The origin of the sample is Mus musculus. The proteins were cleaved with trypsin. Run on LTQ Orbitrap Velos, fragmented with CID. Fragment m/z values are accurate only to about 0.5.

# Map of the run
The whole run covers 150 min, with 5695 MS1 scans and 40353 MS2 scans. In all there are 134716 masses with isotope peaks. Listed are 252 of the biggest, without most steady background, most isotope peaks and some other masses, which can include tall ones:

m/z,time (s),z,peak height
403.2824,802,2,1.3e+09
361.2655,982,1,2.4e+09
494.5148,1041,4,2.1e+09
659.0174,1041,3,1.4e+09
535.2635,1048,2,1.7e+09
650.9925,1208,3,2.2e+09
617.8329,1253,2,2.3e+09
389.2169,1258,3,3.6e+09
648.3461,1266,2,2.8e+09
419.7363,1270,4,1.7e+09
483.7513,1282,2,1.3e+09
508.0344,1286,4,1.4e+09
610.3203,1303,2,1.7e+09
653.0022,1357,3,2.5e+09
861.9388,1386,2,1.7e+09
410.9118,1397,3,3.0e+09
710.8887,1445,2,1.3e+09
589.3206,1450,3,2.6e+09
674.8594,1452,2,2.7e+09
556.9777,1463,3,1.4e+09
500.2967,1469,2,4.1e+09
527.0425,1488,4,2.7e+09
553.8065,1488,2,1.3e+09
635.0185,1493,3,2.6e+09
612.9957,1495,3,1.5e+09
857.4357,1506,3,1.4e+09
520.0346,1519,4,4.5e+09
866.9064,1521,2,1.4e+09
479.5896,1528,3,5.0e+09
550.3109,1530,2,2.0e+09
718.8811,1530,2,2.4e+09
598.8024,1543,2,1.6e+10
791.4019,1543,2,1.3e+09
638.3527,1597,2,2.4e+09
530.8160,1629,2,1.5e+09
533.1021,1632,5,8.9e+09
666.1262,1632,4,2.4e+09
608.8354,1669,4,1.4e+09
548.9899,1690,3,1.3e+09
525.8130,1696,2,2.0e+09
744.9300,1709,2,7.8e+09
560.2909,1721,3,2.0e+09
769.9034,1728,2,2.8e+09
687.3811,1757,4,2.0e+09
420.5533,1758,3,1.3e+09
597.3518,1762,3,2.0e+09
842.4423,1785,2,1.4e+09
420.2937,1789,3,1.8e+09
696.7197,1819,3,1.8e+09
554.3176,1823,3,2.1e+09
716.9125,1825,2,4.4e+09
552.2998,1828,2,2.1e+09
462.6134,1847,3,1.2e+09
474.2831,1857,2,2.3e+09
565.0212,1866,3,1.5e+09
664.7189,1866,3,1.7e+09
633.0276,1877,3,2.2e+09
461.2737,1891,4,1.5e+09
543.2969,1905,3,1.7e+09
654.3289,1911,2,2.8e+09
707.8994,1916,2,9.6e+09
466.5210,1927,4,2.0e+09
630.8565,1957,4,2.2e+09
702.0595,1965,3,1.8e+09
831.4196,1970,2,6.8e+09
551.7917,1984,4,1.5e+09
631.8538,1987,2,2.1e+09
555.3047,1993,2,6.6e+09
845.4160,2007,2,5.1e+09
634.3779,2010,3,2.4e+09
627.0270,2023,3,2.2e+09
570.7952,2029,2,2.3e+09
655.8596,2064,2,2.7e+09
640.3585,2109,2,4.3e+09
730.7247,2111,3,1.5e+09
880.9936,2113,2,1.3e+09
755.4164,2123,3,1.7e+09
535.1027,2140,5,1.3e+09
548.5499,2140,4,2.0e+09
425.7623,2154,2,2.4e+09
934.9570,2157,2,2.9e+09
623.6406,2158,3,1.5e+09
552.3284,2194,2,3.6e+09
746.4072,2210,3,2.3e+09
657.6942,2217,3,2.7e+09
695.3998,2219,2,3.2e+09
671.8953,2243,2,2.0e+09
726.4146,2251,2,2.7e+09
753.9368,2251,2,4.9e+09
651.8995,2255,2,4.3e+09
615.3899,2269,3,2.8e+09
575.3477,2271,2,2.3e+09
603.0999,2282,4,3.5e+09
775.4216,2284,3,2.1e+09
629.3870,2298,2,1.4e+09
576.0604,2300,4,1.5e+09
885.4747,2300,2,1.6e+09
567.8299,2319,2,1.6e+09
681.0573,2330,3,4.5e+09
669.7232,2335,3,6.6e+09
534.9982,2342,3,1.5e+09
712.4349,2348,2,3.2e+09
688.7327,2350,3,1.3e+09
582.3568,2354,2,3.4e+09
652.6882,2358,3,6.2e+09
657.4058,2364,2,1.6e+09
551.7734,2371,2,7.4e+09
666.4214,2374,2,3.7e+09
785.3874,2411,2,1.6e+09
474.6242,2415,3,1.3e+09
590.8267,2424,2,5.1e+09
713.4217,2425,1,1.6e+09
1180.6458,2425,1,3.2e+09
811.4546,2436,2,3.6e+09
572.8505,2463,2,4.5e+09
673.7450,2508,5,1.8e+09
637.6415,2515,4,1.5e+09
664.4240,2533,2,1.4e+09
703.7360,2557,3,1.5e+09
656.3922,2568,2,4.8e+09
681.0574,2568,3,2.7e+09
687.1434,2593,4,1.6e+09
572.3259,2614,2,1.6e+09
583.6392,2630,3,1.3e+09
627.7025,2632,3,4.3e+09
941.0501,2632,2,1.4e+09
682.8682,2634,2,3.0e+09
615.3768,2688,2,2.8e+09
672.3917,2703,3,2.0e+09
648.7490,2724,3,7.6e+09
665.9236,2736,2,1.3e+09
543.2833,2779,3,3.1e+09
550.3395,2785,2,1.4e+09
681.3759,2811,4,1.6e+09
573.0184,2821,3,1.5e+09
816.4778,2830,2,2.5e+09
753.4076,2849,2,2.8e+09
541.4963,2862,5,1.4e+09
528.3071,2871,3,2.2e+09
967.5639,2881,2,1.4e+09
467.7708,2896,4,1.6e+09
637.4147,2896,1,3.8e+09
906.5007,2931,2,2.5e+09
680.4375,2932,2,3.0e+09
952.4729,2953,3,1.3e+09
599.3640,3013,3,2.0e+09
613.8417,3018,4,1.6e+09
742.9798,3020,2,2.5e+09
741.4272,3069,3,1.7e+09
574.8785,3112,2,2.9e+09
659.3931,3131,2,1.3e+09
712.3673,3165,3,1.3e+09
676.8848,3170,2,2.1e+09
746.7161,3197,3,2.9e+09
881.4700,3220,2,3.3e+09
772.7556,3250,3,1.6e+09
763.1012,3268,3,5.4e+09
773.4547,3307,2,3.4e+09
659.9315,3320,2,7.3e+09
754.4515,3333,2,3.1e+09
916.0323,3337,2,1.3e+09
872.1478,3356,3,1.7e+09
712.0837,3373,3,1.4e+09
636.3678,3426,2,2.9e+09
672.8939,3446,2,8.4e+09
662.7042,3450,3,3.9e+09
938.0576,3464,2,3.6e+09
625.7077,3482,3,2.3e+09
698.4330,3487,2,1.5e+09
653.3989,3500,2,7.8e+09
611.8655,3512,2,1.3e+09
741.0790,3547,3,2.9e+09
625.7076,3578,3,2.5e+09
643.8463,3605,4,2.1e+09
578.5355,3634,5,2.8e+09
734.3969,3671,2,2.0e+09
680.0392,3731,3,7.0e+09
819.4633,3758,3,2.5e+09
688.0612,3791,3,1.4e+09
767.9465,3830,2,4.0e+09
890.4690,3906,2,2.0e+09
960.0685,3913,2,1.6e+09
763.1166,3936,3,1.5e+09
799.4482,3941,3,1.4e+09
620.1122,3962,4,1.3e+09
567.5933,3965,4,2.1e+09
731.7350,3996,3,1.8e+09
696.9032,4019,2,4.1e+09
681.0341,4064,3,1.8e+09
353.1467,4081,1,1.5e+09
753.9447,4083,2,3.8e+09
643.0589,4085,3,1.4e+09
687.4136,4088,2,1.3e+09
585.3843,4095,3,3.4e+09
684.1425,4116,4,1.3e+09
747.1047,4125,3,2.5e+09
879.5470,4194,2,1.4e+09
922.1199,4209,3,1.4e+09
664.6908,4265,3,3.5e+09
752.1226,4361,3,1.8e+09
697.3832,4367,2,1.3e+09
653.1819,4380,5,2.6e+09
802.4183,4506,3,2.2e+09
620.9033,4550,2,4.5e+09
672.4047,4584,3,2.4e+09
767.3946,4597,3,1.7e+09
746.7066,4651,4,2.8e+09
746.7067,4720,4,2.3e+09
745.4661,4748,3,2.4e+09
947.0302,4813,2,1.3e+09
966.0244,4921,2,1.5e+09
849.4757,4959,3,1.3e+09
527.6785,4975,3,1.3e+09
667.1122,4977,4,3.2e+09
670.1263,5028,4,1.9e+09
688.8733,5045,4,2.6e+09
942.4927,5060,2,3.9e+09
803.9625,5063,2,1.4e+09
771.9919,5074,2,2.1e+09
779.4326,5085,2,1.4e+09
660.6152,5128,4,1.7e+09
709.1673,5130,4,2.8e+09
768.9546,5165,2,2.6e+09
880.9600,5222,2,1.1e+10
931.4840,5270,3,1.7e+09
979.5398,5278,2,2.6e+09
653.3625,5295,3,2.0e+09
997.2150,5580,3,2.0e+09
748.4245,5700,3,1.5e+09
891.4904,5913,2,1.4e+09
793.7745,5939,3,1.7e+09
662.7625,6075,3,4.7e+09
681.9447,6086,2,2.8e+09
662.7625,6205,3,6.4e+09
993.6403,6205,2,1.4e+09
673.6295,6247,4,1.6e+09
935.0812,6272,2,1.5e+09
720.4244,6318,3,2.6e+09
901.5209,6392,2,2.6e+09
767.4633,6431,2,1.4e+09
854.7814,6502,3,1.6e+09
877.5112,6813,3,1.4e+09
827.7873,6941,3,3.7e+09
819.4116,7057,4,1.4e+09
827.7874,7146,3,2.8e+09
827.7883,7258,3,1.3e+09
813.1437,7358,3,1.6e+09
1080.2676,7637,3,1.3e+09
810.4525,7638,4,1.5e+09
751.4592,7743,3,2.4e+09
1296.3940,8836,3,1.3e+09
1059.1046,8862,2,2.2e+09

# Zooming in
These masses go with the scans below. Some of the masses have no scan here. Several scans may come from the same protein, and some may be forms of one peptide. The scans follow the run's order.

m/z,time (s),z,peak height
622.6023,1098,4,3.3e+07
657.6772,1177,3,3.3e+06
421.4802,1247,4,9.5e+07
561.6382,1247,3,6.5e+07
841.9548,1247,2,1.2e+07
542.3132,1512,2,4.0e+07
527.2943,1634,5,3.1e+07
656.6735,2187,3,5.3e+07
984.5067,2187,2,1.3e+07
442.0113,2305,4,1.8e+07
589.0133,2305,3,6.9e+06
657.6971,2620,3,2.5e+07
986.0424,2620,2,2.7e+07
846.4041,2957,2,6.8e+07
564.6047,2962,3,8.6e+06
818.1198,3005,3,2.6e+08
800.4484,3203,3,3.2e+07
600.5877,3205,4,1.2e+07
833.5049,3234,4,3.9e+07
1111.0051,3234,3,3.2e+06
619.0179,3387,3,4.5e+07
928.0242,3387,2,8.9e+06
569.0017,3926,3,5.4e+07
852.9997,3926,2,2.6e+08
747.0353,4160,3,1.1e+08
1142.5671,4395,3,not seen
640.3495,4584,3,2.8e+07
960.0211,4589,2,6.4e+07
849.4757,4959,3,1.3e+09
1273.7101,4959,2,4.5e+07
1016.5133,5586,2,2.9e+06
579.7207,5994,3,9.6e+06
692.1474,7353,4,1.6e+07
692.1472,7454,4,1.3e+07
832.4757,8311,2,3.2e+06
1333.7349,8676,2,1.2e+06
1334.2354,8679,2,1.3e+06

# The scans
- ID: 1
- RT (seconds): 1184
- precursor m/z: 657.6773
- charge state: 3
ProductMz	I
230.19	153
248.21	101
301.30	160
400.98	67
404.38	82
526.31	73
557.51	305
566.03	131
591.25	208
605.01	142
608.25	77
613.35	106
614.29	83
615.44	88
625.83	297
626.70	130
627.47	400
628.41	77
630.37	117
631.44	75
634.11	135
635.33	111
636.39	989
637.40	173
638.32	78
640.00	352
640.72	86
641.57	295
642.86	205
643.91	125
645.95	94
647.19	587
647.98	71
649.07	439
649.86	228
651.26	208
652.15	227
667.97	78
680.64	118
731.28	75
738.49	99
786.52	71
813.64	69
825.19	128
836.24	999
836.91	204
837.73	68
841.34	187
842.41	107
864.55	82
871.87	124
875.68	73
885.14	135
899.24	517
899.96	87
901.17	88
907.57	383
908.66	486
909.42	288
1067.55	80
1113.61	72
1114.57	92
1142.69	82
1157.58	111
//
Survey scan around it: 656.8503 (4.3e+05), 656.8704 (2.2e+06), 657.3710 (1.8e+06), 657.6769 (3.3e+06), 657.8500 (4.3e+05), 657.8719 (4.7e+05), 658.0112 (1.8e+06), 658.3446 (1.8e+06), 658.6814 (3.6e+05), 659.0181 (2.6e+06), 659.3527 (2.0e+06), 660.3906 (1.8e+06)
Identified fragments: 651.26 is y6 | 404.38 is y7 2+ | 566.03 is y10 2+ | 836.24 is y14 2+ | 301.30 is b1 | 526.31 is b3 | 613.35 is b4 | 841.34 is b5 | 786.52 is b12 2+ | 899.24 is b14 2+ | 1113.61 is y10-NH3 | 842.41 is b5 M+1
Best match: (+229.16)-APQSC(+125.05)PPERPGPPQR [firm]

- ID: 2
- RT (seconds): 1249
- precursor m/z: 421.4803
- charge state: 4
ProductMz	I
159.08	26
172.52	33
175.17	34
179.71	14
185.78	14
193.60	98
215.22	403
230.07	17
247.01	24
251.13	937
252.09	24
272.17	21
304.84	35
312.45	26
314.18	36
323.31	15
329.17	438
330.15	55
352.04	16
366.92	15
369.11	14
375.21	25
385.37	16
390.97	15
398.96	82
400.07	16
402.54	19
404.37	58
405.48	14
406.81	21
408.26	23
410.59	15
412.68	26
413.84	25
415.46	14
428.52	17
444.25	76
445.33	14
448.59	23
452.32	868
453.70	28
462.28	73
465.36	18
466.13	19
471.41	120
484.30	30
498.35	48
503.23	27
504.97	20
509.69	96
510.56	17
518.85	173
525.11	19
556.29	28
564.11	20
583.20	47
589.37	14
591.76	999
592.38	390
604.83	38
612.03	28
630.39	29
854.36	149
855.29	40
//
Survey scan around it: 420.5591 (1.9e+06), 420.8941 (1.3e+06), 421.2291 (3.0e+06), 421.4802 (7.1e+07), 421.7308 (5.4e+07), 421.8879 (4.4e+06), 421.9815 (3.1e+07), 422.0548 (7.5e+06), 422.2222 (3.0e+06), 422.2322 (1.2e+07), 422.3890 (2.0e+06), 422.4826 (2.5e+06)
Identified fragments: 175.17 is y1 | 272.17 is y2 | 329.17 is y3 | 444.25 is y4 | 630.39 is y5 | 591.76 is y10 2+ | 193.60 is b1 2+ | 251.13 is b2 2+ | 452.32 is b9 3+ | 854.36 is y7-H2O | 484.30 is b2-NH3 | 159.08 is Imm-W | 445.33 is y4 M+1 | 855.29 is y7-H2O M+1
Best match: (+229.16)-RDPGRELWDGPR [firm]

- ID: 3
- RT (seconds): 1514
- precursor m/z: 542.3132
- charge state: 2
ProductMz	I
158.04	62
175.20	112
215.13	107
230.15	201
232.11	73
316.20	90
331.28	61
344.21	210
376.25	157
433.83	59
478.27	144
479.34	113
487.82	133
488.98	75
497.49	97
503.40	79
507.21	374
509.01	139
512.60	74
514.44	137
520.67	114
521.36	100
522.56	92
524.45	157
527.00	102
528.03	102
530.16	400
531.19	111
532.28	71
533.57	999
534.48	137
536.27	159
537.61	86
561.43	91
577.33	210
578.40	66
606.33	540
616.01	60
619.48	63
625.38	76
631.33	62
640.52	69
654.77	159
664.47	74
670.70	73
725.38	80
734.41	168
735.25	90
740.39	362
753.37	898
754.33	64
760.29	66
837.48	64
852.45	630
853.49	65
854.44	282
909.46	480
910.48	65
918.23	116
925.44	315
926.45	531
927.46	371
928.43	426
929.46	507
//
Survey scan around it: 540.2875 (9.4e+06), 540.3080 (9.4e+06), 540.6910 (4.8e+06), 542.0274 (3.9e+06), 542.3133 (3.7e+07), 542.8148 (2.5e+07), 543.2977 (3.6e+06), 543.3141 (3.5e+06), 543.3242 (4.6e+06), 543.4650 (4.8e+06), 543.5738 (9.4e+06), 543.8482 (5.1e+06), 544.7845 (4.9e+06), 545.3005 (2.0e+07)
Identified fragments: 175.20 is y1 | 232.11 is y2 | 331.28 is y3 | 478.27 is y4 | 577.33 is y5 | 740.39 is y6 | 344.21 is b1 | 507.21 is b2 | 606.33 is b3 | 753.37 is b4 | 852.45 is b5 | 909.46 is b6 | 158.04 is y1-NH3 | 215.13 is y2-NH3 | 316.20 is a1 | 725.38 is a4 | 533.57 is p-H2O 2+ | 754.33 is b4 M+1 | 853.49 is b5 M+1 | 910.48 is b6 M+1
Best match: (+229.16)-NYVFVGR [firm]

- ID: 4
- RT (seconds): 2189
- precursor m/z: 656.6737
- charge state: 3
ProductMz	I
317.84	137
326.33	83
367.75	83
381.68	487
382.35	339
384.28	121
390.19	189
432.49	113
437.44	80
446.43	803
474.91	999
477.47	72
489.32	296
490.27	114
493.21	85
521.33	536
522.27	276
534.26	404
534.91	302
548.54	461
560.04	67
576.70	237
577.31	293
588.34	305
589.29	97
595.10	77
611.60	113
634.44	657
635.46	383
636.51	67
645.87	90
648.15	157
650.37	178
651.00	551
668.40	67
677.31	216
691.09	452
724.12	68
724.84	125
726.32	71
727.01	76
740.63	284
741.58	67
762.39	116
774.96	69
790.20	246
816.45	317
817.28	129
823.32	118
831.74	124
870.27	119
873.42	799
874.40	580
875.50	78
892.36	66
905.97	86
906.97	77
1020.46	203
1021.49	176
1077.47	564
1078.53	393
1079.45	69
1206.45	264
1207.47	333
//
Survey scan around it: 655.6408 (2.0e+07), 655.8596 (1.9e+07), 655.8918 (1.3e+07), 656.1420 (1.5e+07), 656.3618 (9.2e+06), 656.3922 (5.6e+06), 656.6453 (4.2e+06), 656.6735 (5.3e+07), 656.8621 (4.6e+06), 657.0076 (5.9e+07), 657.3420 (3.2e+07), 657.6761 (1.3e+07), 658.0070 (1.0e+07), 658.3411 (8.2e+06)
Identified fragments: 390.19 is y3 | 489.32 is y4 | 588.34 is y5 | 816.45 is y6 | 873.42 is y7 | 437.44 is y7 2+ | 1020.46 is y8 | 1077.47 is y9 | 1206.45 is y10 | 724.84 is y12 2+ | 384.28 is b2 | 521.33 is b3 | 634.44 is b4 | 317.84 is b4 2+ | 762.39 is b5 | 381.68 is b5 2+ | 446.43 is b6 2+ | 474.91 is b7 2+ | 548.54 is b8 2+ | 576.70 is b9 2+ | 691.09 is b10 2+ | 740.63 is b11 2+ | 790.20 is b12 2+ | 651.00 is p-H2O 3+ | 490.27 is y4 M+1 | 589.29 is y5 M+1 | 817.28 is y6 M+1 | 1078.53 is y9 M+1
Best match: (+229.16)-PGHLQEGFGC(+125.05)VVTNR [firm]

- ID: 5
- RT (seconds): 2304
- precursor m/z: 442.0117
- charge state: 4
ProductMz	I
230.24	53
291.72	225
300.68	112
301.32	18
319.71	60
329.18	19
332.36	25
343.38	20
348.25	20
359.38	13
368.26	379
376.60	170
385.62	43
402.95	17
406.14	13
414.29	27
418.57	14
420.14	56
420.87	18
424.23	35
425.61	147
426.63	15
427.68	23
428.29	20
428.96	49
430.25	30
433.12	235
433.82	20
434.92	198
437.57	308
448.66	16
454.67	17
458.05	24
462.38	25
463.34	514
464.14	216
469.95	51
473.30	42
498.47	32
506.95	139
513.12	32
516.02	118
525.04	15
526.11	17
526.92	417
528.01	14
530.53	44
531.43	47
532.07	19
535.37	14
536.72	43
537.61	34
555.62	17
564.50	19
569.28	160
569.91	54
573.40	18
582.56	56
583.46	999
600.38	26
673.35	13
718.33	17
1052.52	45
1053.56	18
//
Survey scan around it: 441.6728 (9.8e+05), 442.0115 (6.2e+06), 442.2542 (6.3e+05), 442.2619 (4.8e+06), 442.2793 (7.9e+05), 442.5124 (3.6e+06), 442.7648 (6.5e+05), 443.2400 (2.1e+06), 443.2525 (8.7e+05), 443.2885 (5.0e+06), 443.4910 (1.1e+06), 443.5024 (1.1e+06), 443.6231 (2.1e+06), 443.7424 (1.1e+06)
Identified fragments: 463.34 is y2 | 600.38 is y3 | 300.68 is y3 2+ | 516.02 is y7 2+ | 368.26 is b4 2+ | 498.47 is b6 2+ | 1052.52 is b7 | 526.92 is b7 2+ | 583.46 is b8 2+ | 434.92 is b9 3+ | 506.95 is y7-H2O 2+ | 437.57 is p-H2O 4+ | 464.14 is y2 M+1 | 1053.56 is b7 M+1
Best match: (+229.16)-RFSDFLGLHSK(+229.16) [firm]

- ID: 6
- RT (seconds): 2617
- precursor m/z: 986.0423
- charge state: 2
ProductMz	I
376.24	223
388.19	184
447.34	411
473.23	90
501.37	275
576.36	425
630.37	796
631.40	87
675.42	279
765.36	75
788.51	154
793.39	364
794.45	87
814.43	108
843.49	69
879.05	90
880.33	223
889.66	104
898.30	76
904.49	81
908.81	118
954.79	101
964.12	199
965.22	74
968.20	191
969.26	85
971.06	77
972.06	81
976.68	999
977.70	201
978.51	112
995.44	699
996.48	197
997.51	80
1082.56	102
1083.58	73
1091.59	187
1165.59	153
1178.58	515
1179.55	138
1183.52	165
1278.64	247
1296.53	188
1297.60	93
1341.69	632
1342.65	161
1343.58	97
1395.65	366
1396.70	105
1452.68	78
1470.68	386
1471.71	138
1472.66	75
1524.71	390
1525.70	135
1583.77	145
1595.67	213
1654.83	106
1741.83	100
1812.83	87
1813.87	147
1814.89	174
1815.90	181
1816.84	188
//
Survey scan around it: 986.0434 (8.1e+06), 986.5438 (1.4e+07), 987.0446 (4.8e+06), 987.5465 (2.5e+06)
Identified fragments: 376.24 is y1 | 447.34 is y2 | 576.36 is y3 | 675.42 is y4 | 788.51 is y5 | 889.66 is y6 | 976.68 is y7 | 1091.59 is y8 | 1178.58 is y9 | 1341.69 is y10 | 1470.68 is y11 | 1583.77 is y12 | 1654.83 is y13 | 388.19 is b2 | 501.37 is b3 | 630.37 is b4 | 793.39 is b5 | 880.33 is b6 | 995.44 is b7 | 1082.56 is b8 | 1183.52 is b9 | 1296.53 is b10 | 1395.65 is b11 | 1524.71 is b12 | 1595.67 is b13 | 1452.68 is y11-H2O | 1165.59 is b9-H2O | 1278.64 is b10-H2O | 473.23 is a3 | 765.36 is a5 | 631.40 is b4 M+1 | 794.45 is b5 M+1 | 977.70 is y7 M+1 | 996.48 is b7 M+1 | 1083.58 is b8 M+1 | 1179.55 is y9 M+1 | 1297.60 is b10 M+1 | 1342.65 is y10 M+1 | 1396.70 is b11 M+1 | 1471.71 is y11 M+1 | 1525.70 is b12 M+1
Best match: (+229.16)-SAIEYSDSTLVEAK(+229.16) [firm]

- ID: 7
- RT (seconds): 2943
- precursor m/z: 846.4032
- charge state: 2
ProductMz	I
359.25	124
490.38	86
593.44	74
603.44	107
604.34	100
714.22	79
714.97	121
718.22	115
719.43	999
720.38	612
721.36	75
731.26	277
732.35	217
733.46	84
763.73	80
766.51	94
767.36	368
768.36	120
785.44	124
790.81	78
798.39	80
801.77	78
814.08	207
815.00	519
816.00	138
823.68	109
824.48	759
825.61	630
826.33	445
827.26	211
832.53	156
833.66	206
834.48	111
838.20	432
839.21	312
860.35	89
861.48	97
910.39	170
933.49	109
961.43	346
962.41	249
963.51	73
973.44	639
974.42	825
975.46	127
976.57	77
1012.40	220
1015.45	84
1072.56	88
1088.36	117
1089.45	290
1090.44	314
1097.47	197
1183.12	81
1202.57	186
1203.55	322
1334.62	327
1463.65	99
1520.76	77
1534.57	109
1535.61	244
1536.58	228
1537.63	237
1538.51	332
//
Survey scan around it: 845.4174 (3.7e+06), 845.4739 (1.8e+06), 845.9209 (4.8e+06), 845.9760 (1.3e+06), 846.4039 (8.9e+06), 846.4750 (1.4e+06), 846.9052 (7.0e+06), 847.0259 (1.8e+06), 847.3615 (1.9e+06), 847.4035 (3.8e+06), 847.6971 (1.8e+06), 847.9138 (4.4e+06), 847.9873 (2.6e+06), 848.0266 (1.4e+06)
Identified fragments: 731.26 is y5 | 860.35 is y6 | 973.44 is y7 | 1088.36 is y8 | 359.25 is b1 | 719.43 is b4 | 961.43 is b6 | 1089.45 is b7 | 714.22 is y5-NH3 | 1202.57 is b8 or y9 | 838.20 is p-NH3 2+ | 720.38 is b4 M+1 | 962.41 is b6 M+1
Best match: (+229.16)-EMNDIEQIC(+125.05)SR [firm]

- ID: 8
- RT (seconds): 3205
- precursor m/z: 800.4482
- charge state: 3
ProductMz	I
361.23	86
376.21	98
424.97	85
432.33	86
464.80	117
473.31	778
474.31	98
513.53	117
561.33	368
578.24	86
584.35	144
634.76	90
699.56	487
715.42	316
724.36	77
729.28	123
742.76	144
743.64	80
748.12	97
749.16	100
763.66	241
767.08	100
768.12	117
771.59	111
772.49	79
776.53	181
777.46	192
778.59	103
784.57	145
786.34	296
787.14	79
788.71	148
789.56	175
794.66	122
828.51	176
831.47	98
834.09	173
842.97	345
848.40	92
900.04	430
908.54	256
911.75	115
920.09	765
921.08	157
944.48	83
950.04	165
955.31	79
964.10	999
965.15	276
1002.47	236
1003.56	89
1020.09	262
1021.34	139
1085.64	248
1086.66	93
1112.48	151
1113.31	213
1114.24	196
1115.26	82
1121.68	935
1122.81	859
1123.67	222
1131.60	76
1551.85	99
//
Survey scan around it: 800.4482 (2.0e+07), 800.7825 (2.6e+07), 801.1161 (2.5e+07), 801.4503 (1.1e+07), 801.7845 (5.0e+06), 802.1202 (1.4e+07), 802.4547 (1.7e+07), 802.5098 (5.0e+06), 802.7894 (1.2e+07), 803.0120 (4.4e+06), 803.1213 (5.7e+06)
Identified fragments: 376.21 is y1 | 473.31 is y2 | 715.42 is y4 | 828.51 is y5 | 1002.47 is y7 | 1131.60 is y8 | 1551.85 is y12 | 776.53 is y12 2+ | 920.09 is y14 2+ | 1020.09 is y16 2+ | 361.23 is b1 | 432.33 is b2 | 561.33 is b3 | 848.40 is b5 | 424.97 is b5 2+ | 578.24 is b8 2+ | 634.76 is b9 2+ | 699.56 is b10 2+ | 742.76 is b11 2+ | 786.34 is b12 2+ | 842.97 is b13 2+ | 900.04 is b14 2+ | 964.10 is b15 2+ | 584.35 is y3-NH3 | 831.47 is b5-NH3 | 777.46 is b12-H2O 2+ | 834.09 is b13-H2O 2+ | 794.66 is p-H2O 3+ | 474.31 is y2 M+1 | 1003.56 is y7 M+1
Best match: (+229.16)-MAEMRPPLIESSINQPK(+229.16) [firm]

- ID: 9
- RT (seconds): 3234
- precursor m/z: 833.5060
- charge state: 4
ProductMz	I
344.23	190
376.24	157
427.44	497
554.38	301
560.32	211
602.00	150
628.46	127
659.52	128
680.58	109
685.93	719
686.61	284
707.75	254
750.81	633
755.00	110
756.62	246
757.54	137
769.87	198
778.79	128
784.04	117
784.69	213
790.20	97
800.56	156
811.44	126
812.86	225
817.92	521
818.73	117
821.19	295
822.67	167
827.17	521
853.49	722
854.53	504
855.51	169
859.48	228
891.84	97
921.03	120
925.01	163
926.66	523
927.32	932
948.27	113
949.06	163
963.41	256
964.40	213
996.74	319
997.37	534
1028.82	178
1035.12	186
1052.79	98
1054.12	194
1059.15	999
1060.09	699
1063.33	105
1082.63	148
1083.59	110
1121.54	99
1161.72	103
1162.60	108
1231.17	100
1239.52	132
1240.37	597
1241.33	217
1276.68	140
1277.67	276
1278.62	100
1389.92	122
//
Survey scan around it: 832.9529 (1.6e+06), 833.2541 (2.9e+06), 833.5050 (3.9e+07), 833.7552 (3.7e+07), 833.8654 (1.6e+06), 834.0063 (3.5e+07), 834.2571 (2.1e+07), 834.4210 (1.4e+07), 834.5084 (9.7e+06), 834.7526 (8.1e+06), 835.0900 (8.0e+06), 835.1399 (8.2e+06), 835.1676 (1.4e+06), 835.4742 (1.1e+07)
Identified fragments: 376.24 is y1 | 560.32 is y3 | 659.52 is y4 | 756.62 is y5 | 853.49 is y6 | 427.44 is y6 2+ | 1082.63 is y8 | 685.93 is y12 3+ | 1121.54 is y14 2+ | 926.66 is y20 3+ | 344.23 is b1 | 554.38 is b3 | 1161.72 is b10 | 1276.68 is b11 | 817.92 is b12 2+ | 707.75 is b14 3+ | 750.81 is b15 3+ | 859.48 is b18 3+ | 891.84 is b19 3+ | 757.54 is y5 M+1 | 854.53 is y6 M+1 | 1083.59 is y8 M+1
Best match: (+229.16)-NPLPPSVGVADK(+229.16)K(+229.16)EETQPPVALK(+229.16) [firm]

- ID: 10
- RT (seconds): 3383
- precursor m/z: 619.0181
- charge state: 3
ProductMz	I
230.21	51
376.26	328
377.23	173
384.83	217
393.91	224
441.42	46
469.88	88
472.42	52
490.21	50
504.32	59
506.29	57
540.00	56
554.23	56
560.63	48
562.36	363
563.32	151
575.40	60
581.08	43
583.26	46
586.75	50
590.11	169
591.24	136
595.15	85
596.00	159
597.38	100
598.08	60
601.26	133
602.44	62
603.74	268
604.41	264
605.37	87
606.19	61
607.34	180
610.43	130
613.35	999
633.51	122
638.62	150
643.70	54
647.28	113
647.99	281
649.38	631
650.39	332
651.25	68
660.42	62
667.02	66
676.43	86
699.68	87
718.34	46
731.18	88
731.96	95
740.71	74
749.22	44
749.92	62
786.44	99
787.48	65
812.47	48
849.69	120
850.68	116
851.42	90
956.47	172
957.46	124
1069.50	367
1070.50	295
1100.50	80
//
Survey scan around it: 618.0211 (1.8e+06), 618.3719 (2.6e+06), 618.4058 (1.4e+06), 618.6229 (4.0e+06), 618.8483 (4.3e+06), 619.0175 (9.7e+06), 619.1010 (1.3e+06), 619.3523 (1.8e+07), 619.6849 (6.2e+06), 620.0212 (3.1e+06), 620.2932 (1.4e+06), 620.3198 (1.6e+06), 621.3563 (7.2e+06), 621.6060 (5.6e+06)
Identified fragments: 376.26 is y1 | 562.36 is y2 | 649.38 is y3 | 786.44 is y4 | 393.91 is y4 2+ | 812.47 is b4 | 1069.50 is b7 | 603.74 is b8 2+ | 647.28 is b9 2+ | 469.88 is b6-H2O 2+ or y6-H2O 2+ | 956.47 is b6 or y6 | 613.35 is p-H2O 3+ | 563.32 is y2 M+1 | 650.39 is y3 M+1 | 1070.50 is b7 M+1
Best match: (+229.16)-QIC(+125.05)LSGLHSWK(+229.16) [firm]

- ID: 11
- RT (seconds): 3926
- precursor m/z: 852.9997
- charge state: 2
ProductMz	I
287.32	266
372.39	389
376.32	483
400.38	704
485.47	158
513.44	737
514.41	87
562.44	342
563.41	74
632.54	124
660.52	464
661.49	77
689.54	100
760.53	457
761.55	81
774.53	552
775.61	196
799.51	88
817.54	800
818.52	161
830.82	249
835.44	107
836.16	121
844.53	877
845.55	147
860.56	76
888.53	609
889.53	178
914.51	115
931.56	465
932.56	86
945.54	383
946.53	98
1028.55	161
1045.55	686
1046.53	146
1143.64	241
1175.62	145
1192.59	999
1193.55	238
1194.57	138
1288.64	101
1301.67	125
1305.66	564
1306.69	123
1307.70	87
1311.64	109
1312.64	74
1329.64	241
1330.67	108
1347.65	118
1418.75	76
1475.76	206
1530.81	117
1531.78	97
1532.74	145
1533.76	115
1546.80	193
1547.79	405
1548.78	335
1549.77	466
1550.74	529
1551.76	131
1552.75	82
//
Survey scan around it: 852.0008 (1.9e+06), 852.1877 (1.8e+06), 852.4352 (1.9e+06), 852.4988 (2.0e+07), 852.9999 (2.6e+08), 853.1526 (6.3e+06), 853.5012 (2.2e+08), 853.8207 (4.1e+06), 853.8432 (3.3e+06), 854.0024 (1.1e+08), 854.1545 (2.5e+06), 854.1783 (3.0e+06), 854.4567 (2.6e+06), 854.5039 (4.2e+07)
Identified fragments: 376.32 is y1 | 562.44 is y2 | 760.53 is y4 | 817.54 is y5 | 931.56 is y6 | 1045.55 is y7 | 1192.59 is y8 | 1305.66 is y9 | 1418.75 is y10 | 287.32 is b1 | 400.38 is b2 | 513.44 is b3 | 660.52 is b4 | 774.53 is b5 | 888.53 is b6 | 945.54 is b7 | 1143.64 is b9 | 1329.64 is b10 | 799.51 is y5-H2O | 914.51 is y6-NH3 | 1028.55 is y7-NH3 | 1175.62 is y8-NH3 | 1288.64 is y9-NH3 | 372.39 is a2 | 485.47 is a3 | 632.54 is a4 | 860.56 is a6 | 514.41 is b3 M+1 | 563.41 is y2 M+1 | 661.49 is b4 M+1 | 761.55 is y4 M+1 | 775.61 is b5 M+1 | 818.52 is y5 M+1 | 889.53 is b6 M+1 | 932.56 is y6 M+1 | 946.53 is b7 M+1 | 1046.53 is y7 M+1 | 1193.55 is y8 M+1 | 1306.69 is y9 M+1 | 1330.67 is b10 M+1
Best match: (+229.16)-GIIFNNGPTWK(+229.16) [firm]

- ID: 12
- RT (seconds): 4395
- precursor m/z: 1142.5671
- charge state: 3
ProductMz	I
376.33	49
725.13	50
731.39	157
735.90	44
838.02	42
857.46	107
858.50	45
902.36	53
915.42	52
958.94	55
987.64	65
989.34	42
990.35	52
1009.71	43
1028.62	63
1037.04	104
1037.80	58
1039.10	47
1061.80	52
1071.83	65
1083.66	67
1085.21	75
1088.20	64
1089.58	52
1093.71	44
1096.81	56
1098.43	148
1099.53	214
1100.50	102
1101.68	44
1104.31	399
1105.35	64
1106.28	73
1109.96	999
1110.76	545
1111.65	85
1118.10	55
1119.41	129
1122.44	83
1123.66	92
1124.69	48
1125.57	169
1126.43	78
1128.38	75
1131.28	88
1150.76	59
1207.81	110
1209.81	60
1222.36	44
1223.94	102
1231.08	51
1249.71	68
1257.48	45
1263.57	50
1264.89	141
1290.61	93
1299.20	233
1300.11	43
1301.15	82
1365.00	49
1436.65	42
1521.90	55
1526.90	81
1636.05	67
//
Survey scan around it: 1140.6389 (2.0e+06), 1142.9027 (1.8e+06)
Identified fragments: 376.33 is y1 | 731.39 is y4 | 857.46 is b5 | 838.02 is b12 2+ | 958.94 is b14 2+ | 987.64 is b15 2+ | 1037.04 is b16 2+ | 1150.76 is b18 2+ | 1207.81 is b19 2+ | 1264.89 is b20 2+ | 1299.20 is b21-H3PO4 2+ | 1109.96 is p-H3PO4 3+ | 858.50 is b5 M+1
Best match: (+229.16)-VRQEDENFNSLLQNGVNLNNS(+79.97)PEEK(+229.16) [firm]

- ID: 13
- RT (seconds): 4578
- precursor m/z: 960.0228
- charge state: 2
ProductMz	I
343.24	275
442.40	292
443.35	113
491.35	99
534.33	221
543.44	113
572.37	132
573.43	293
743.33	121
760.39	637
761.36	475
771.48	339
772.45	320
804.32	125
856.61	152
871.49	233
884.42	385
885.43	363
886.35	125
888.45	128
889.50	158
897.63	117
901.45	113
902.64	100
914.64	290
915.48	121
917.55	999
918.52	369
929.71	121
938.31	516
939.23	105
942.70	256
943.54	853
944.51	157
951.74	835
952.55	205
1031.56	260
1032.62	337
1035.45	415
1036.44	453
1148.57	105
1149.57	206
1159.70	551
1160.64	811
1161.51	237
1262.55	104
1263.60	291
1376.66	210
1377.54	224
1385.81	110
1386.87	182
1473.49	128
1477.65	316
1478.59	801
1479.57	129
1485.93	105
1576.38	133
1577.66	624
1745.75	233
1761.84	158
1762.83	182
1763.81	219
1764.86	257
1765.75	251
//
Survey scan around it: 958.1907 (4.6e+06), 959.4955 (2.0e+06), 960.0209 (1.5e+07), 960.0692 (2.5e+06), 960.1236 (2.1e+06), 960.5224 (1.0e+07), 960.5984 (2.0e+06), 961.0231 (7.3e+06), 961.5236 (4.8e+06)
Identified fragments: 534.33 is y4 | 760.39 is y6 | 888.45 is y7 | 1035.45 is y8 | 1148.57 is y9 | 1262.55 is y10 | 1376.66 is y11 | 1477.65 is y12 | 343.24 is b1 | 442.40 is b2 | 543.44 is b3 | 771.48 is b5 | 884.42 is b6 | 1031.56 is b7 | 1159.70 is b8 | 1385.81 is b10 | 743.33 is y6-NH3 | 856.61 is a6 | 443.35 is b2 M+1 | 1377.54 is y11 M+1
Best match: (+229.16)-LVTNNIFQPEVMER [firm]

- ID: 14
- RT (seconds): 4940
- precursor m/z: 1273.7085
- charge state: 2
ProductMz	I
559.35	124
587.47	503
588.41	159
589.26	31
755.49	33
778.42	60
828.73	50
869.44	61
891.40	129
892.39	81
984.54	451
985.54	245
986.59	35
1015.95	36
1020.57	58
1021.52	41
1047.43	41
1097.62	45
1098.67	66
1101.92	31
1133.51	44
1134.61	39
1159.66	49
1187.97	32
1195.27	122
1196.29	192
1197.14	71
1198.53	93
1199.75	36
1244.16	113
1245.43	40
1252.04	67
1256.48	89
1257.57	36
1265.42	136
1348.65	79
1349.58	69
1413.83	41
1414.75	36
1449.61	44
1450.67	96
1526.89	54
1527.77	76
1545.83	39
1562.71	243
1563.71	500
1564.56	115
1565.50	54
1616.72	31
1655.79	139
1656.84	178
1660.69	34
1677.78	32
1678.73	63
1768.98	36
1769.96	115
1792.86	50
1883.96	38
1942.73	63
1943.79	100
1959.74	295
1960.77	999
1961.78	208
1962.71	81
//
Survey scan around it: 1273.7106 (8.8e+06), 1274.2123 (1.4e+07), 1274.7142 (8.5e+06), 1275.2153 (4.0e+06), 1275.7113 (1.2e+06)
Identified fragments: 778.42 is y7 | 891.40 is y8 | 1020.57 is y9 | 1133.51 is y10 | 1348.65 is y12 | 1449.61 is y13 | 1562.71 is y14 | 1677.78 is y15 | 1959.74 is y18 | 587.47 is b1 | 755.49 is b3 | 869.44 is b4 | 984.54 is b5 | 1097.62 is b6 | 1198.53 is b7 | 1413.83 is b9 | 1526.89 is b10 | 1655.79 is b11 | 1768.98 is b12 | 1545.83 is y14-NH3 | 1660.69 is y15-NH3 | 1942.73 is y18-NH3 | 559.35 is a1 | 1265.42 is p-NH3 2+ | 588.41 is b1 M+1 | 892.39 is y8 M+1 | 985.54 is b5 M+1 | 1021.52 is y9 M+1 | 1134.61 is y10 M+1 | 1349.58 is y12 M+1 | 1414.75 is b9 M+1 | 1656.84 is b11 M+1
Best match: (+229.16)-K(+229.16)PANDITSQLEINFGDLGR [firm]

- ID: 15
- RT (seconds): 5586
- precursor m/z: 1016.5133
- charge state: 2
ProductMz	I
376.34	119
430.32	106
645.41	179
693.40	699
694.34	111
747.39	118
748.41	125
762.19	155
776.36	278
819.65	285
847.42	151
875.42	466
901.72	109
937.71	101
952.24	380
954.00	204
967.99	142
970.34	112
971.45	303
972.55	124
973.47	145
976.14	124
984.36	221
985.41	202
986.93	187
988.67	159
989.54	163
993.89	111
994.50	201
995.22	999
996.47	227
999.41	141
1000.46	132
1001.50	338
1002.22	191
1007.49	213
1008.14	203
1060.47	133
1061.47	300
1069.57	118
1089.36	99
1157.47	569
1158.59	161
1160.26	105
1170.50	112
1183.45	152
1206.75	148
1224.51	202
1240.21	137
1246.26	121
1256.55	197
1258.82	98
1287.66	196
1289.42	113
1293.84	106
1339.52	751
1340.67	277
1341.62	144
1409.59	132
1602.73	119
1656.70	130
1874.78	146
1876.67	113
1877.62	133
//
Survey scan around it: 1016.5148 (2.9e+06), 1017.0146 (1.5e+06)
Identified fragments: 376.34 is y1 | 693.40 is y3 | 971.45 is y5 | 1157.47 is y6 | 1256.55 is y7 | 1602.73 is y10 | 430.32 is b2 | 645.41 is b4 | 776.36 is b5 | 875.42 is b6 | 1061.47 is b7 | 1224.51 is b8 | 1339.52 is b9 | 1656.70 is b11 | 748.41 is a5 | 847.42 is a6 | 1007.49 is p-H2O 2+ | 972.55 is y5 M+1 | 1158.59 is y6 M+1 | 1340.67 is b9 M+1
Best match: (+229.16)-AETNMVWYDWMK(+229.16) [firm]

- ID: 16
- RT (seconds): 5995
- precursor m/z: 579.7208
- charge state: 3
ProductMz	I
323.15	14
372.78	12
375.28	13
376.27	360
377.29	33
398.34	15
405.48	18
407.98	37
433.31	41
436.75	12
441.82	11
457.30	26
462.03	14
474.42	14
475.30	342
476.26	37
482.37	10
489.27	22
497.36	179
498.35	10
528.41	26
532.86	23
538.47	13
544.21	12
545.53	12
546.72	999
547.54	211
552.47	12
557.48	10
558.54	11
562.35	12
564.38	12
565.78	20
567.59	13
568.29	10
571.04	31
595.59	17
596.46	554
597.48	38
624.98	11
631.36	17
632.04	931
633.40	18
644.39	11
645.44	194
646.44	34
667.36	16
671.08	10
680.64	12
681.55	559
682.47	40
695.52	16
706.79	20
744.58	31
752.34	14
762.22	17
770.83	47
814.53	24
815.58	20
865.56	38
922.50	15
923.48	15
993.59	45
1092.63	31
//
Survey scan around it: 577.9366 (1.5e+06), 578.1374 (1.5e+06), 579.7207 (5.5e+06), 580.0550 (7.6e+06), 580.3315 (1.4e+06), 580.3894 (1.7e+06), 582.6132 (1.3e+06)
Identified fragments: no assignments
Best match: not identified

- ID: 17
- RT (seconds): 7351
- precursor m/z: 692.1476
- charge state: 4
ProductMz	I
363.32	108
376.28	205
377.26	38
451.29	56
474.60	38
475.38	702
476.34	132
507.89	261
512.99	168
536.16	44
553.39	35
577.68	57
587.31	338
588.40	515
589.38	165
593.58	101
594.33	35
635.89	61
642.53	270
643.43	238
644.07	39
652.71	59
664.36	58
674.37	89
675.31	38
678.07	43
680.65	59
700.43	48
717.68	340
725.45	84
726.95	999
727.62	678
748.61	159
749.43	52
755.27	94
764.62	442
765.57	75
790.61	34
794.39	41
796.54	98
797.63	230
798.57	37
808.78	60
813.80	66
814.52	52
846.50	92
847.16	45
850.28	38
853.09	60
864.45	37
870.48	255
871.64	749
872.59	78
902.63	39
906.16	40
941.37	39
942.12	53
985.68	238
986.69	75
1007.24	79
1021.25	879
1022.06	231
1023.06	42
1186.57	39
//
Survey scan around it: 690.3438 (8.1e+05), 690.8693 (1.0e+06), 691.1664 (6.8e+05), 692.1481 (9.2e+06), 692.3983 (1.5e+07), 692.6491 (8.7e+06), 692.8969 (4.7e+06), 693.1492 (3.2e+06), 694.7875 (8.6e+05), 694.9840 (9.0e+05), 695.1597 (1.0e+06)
Identified fragments: 376.28 is y1 | 475.38 is y2 | 588.40 is y3 | 725.45 is y4 | 363.32 is y4 2+ | 796.54 is y5 | 512.99 is y6 2+ | 635.89 is y8 2+ | 587.31 is b3 | 700.43 is b4 | 642.53 is b7 2+ | 748.61 is b9 2+ | 871.64 is b11 2+ | 985.68 is b12 2+ | 1021.25 is b13 2+ | 726.95 is b14 3+ | 764.62 is b15 3+ | 377.26 is y1 M+1 | 476.34 is y2 M+1 | 589.38 is y3 M+1
Best match: (+229.16)-IEDIPK(+229.16)EVLMDC(+125.05)AHLVK(+229.16) [firm]

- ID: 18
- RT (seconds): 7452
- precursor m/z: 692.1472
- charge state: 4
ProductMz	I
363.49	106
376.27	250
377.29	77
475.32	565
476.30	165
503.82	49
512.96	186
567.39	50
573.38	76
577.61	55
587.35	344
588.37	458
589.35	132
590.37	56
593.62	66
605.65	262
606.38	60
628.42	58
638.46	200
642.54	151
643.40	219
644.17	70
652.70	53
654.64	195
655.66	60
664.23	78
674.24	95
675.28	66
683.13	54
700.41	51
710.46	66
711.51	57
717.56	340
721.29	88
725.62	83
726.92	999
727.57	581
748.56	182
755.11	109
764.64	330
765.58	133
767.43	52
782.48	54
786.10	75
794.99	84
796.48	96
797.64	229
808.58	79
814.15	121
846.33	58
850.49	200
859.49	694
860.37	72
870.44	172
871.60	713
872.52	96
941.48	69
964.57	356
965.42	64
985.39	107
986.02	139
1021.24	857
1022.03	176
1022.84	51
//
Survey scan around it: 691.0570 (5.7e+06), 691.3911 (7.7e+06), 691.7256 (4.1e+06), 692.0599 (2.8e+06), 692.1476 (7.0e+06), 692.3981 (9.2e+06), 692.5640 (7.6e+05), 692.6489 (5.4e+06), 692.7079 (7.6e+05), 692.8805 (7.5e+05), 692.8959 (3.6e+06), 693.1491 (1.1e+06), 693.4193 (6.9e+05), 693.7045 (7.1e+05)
The same precursor as scan 17, but 2 min later. Shared peaks include scan 17's b15 3+, y1, y2, y3, y4, y4 2+, y5 and y6 2+.
Identified fragments: 376.27 is y1 | 475.32 is y2 | 588.37 is y3 | 725.62 is y4 | 363.49 is y4 2+ | 796.48 is y5 | 512.96 is y6 2+ | 587.35 is b3 | 700.41 is b4 | 642.54 is b7 2+ | 748.56 is b9 2+ | 814.15 is b10 2+ | 871.60 is b11 2+ | 986.02 is b12 2+ | 1021.24 is b13 2+ | 726.92 is b14 3+ | 764.64 is b15 3+ | 377.29 is y1 M+1 | 476.30 is y2 M+1 | 589.35 is y3 M+1
Best match: (+229.16)-IEDIPK(+229.16)EVLMDC(+125.05)AHLVK(+229.16) [firm]

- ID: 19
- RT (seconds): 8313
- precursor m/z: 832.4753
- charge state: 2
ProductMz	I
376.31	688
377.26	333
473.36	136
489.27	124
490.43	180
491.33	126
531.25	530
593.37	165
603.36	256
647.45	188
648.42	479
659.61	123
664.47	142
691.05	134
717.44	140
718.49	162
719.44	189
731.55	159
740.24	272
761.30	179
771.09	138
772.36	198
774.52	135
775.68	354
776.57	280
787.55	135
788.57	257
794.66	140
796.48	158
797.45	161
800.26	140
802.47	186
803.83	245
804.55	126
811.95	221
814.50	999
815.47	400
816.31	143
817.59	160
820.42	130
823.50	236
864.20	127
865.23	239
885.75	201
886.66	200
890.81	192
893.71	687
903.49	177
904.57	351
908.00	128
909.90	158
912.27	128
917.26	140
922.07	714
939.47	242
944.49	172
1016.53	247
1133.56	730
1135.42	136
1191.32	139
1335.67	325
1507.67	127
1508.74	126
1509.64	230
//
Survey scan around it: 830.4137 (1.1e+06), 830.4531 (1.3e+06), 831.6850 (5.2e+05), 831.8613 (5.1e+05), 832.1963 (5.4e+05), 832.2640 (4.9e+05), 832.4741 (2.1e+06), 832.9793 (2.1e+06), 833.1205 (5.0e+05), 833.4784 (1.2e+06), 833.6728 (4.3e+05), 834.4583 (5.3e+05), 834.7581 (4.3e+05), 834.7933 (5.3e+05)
Identified fragments: 648.42 is y6 | 761.30 is y7 | 1133.56 is y10 | 1335.67 is y12 | 531.25 is b3 | 772.36 is b5 | 903.49 is b6 | 1016.53 is b7 | 823.50 is p-H2O 2+
Best match: (+229.16)-VSDLQMLLGFVGR [tentative]

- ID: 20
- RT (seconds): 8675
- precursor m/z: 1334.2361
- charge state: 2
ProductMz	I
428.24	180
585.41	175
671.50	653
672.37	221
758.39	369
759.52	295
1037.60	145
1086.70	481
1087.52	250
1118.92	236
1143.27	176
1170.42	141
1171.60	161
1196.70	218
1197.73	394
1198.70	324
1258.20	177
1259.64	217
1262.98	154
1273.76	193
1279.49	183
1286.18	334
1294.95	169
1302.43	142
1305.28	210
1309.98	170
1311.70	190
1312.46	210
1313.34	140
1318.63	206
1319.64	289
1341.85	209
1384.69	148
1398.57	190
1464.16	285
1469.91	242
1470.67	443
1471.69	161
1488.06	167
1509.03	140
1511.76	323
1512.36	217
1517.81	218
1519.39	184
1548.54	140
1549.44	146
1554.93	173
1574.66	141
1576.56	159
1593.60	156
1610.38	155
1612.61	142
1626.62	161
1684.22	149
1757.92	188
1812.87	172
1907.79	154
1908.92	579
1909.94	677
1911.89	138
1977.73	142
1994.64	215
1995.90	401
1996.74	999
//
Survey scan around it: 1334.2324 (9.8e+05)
Identified fragments: 585.41 is y5 | 1196.70 is y11 | 1311.70 is y12 | 1907.79 is y18 | 428.24 is b2 | 671.50 is b4 | 758.39 is b5 | 1170.42 is b9 | 1469.91 is b12 | 672.37 is b4 M+1
Best match: (+229.16)-VVQDSPPMSLADVLQTGLPEALR via the M+2 peak [fair]

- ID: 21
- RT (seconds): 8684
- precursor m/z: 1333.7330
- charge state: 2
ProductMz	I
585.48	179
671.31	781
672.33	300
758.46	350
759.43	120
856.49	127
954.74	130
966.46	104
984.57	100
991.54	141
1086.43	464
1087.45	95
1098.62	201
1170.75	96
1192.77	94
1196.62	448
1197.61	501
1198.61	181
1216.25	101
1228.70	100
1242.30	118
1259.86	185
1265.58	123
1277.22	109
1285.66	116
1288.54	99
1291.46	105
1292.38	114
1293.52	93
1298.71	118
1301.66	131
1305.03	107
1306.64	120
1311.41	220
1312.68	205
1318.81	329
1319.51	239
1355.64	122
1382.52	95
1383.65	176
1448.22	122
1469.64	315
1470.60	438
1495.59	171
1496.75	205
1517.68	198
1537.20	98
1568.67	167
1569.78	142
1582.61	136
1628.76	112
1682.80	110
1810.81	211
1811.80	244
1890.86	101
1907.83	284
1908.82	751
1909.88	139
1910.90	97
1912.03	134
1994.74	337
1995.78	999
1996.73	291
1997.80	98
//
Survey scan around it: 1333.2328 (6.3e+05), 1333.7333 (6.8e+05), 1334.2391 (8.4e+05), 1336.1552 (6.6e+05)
Identified fragments: 585.48 is y5 | 856.49 is y8 | 984.57 is y9 | 1196.62 is y11 | 1311.41 is y12 | 1382.52 is y13 | 1495.59 is y14 | 1582.61 is y15 | 1810.81 is y17 | 1907.83 is y18 | 954.74 is y18 2+ | 1994.74 is y19 | 671.31 is b4 | 758.46 is b5 | 1170.75 is b9 | 1469.64 is b12 | 1568.67 is b13 | 966.46 is y9-H2O | 1890.86 is y18-NH3 | 1265.58 is b10-H2O | 672.33 is b4 M+1 | 759.43 is b5 M+1 | 1569.78 is b13 M+1 | 1811.80 is y17 M+1
Best match: (+229.16)-VVQDSPPMSLADVLQTGLPEALR via the M+1 peak [good]

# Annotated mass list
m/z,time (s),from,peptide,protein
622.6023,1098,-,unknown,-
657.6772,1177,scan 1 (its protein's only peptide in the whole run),(+229.16)-APQSC(+125.05)PPERPGPPQR,Adam15 (rests on one peptide)
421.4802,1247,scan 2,(+229.16)-RDPGRELWDGPR,Xpnpep3
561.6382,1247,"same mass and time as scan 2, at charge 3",(+229.16)-RDPGRELWDGPR,Xpnpep3
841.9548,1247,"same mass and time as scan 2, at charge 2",(+229.16)-RDPGRELWDGPR,Xpnpep3
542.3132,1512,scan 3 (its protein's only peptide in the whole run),(+229.16)-NYVFVGR,Cyb5d2 (rests on one peptide)
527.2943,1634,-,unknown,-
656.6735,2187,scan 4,(+229.16)-PGHLQEGFGC(+125.05)VVTNR,Serbp1
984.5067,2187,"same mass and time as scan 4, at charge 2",(+229.16)-PGHLQEGFGC(+125.05)VVTNR,Serbp1
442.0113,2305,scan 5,(+229.16)-RFSDFLGLHSK(+229.16),Snx2
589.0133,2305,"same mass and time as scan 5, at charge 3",(+229.16)-RFSDFLGLHSK(+229.16),Snx2
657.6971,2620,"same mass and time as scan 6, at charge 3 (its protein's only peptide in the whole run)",(+229.16)-SAIEYSDSTLVEAK(+229.16),Cars2 (rests on one peptide)
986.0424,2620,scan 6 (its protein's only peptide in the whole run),(+229.16)-SAIEYSDSTLVEAK(+229.16),Cars2 (rests on one peptide)
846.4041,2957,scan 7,(+229.16)-EMNDIEQIC(+125.05)SR,Xpnpep3
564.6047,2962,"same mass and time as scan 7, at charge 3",(+229.16)-EMNDIEQIC(+125.05)SR,Xpnpep3
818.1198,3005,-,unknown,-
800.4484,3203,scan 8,(+229.16)-MAEMRPPLIESSINQPK(+229.16),Erbin
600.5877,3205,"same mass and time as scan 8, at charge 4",(+229.16)-MAEMRPPLIESSINQPK(+229.16),Erbin
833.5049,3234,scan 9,(+229.16)-NPLPPSVGVADK(+229.16)K(+229.16)EETQPPVALK(+229.16),Serbp1
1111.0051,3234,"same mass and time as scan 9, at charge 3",(+229.16)-NPLPPSVGVADK(+229.16)K(+229.16)EETQPPVALK(+229.16),Serbp1
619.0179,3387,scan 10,(+229.16)-QIC(+125.05)LSGLHSWK(+229.16),Cpt1a
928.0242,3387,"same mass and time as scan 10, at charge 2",(+229.16)-QIC(+125.05)LSGLHSWK(+229.16),Cpt1a
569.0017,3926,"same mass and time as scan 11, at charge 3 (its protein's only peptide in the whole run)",(+229.16)-GIIFNNGPTWK(+229.16),Cyp2e1 (rests on one peptide)
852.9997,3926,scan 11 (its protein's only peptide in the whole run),(+229.16)-GIIFNNGPTWK(+229.16),Cyp2e1 (rests on one peptide)
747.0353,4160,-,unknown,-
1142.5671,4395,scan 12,(+229.16)-VRQEDENFNSLLQNGVNLNNS(+79.97)PEEK(+229.16),Erbin
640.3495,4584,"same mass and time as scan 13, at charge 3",(+229.16)-LVTNNIFQPEVMER,Erbin
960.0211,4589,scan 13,(+229.16)-LVTNNIFQPEVMER,Erbin
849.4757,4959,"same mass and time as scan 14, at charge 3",(+229.16)-K(+229.16)PANDITSQLEINFGDLGR,Serbp1
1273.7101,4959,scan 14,(+229.16)-K(+229.16)PANDITSQLEINFGDLGR,Serbp1
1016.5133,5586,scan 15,(+229.16)-AETNMVWYDWMK(+229.16),Xpnpep3
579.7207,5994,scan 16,unknown,-
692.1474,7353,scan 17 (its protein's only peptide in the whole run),(+229.16)-IEDIPK(+229.16)EVLMDC(+125.05)AHLVK(+229.16),Ccdc25 (rests on one peptide)
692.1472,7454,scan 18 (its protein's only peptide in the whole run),(+229.16)-IEDIPK(+229.16)EVLMDC(+125.05)AHLVK(+229.16),Ccdc25 (rests on one peptide)
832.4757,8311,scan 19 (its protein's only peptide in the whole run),(+229.16)-VSDLQMLLGFVGR (uncertain),"Pias4, if the peptide is right (rests on one peptide)"
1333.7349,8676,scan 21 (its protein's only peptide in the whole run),(+229.16)-VVQDSPPMSLADVLQTGLPEALR via the M+1 peak,Adam15 (rests on one peptide)
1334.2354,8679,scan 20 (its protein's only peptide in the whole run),(+229.16)-VVQDSPPMSLADVLQTGLPEALR via the M+2 peak (uncertain),"Adam15, if the peptide is right (rests on one peptide)"

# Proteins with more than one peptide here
- Scans 1 and 21: 2 peptides of Disintegrin and metalloproteinase domain-containing protein 15 (Adam15, O88839). These scans cover residues 49-71 and 738-752 of its 864 residues. Scan 20 may belong here too.
- Scans 2, 7 and 15: 3 peptides of Xaa-Pro aminopeptidase 3 (Xpnpep3, B7ZMP1). These scans cover residues 156-167, 197-208 and 494-504 of its 506 residues.
- Scans 4, 9 and 14: 3 peptides of SERPINE1 mRNA-binding protein 1 (Serbp1, Q9CY58). These scans cover residues 2-16, 80-102 and 345-363 of its 407 residues.
- Scans 8, 12 and 13: 3 peptides of Erbin (Erbin, Q80TH2). These scans cover residues 606-622, 692-716 and 767-780 of its 1402 residues.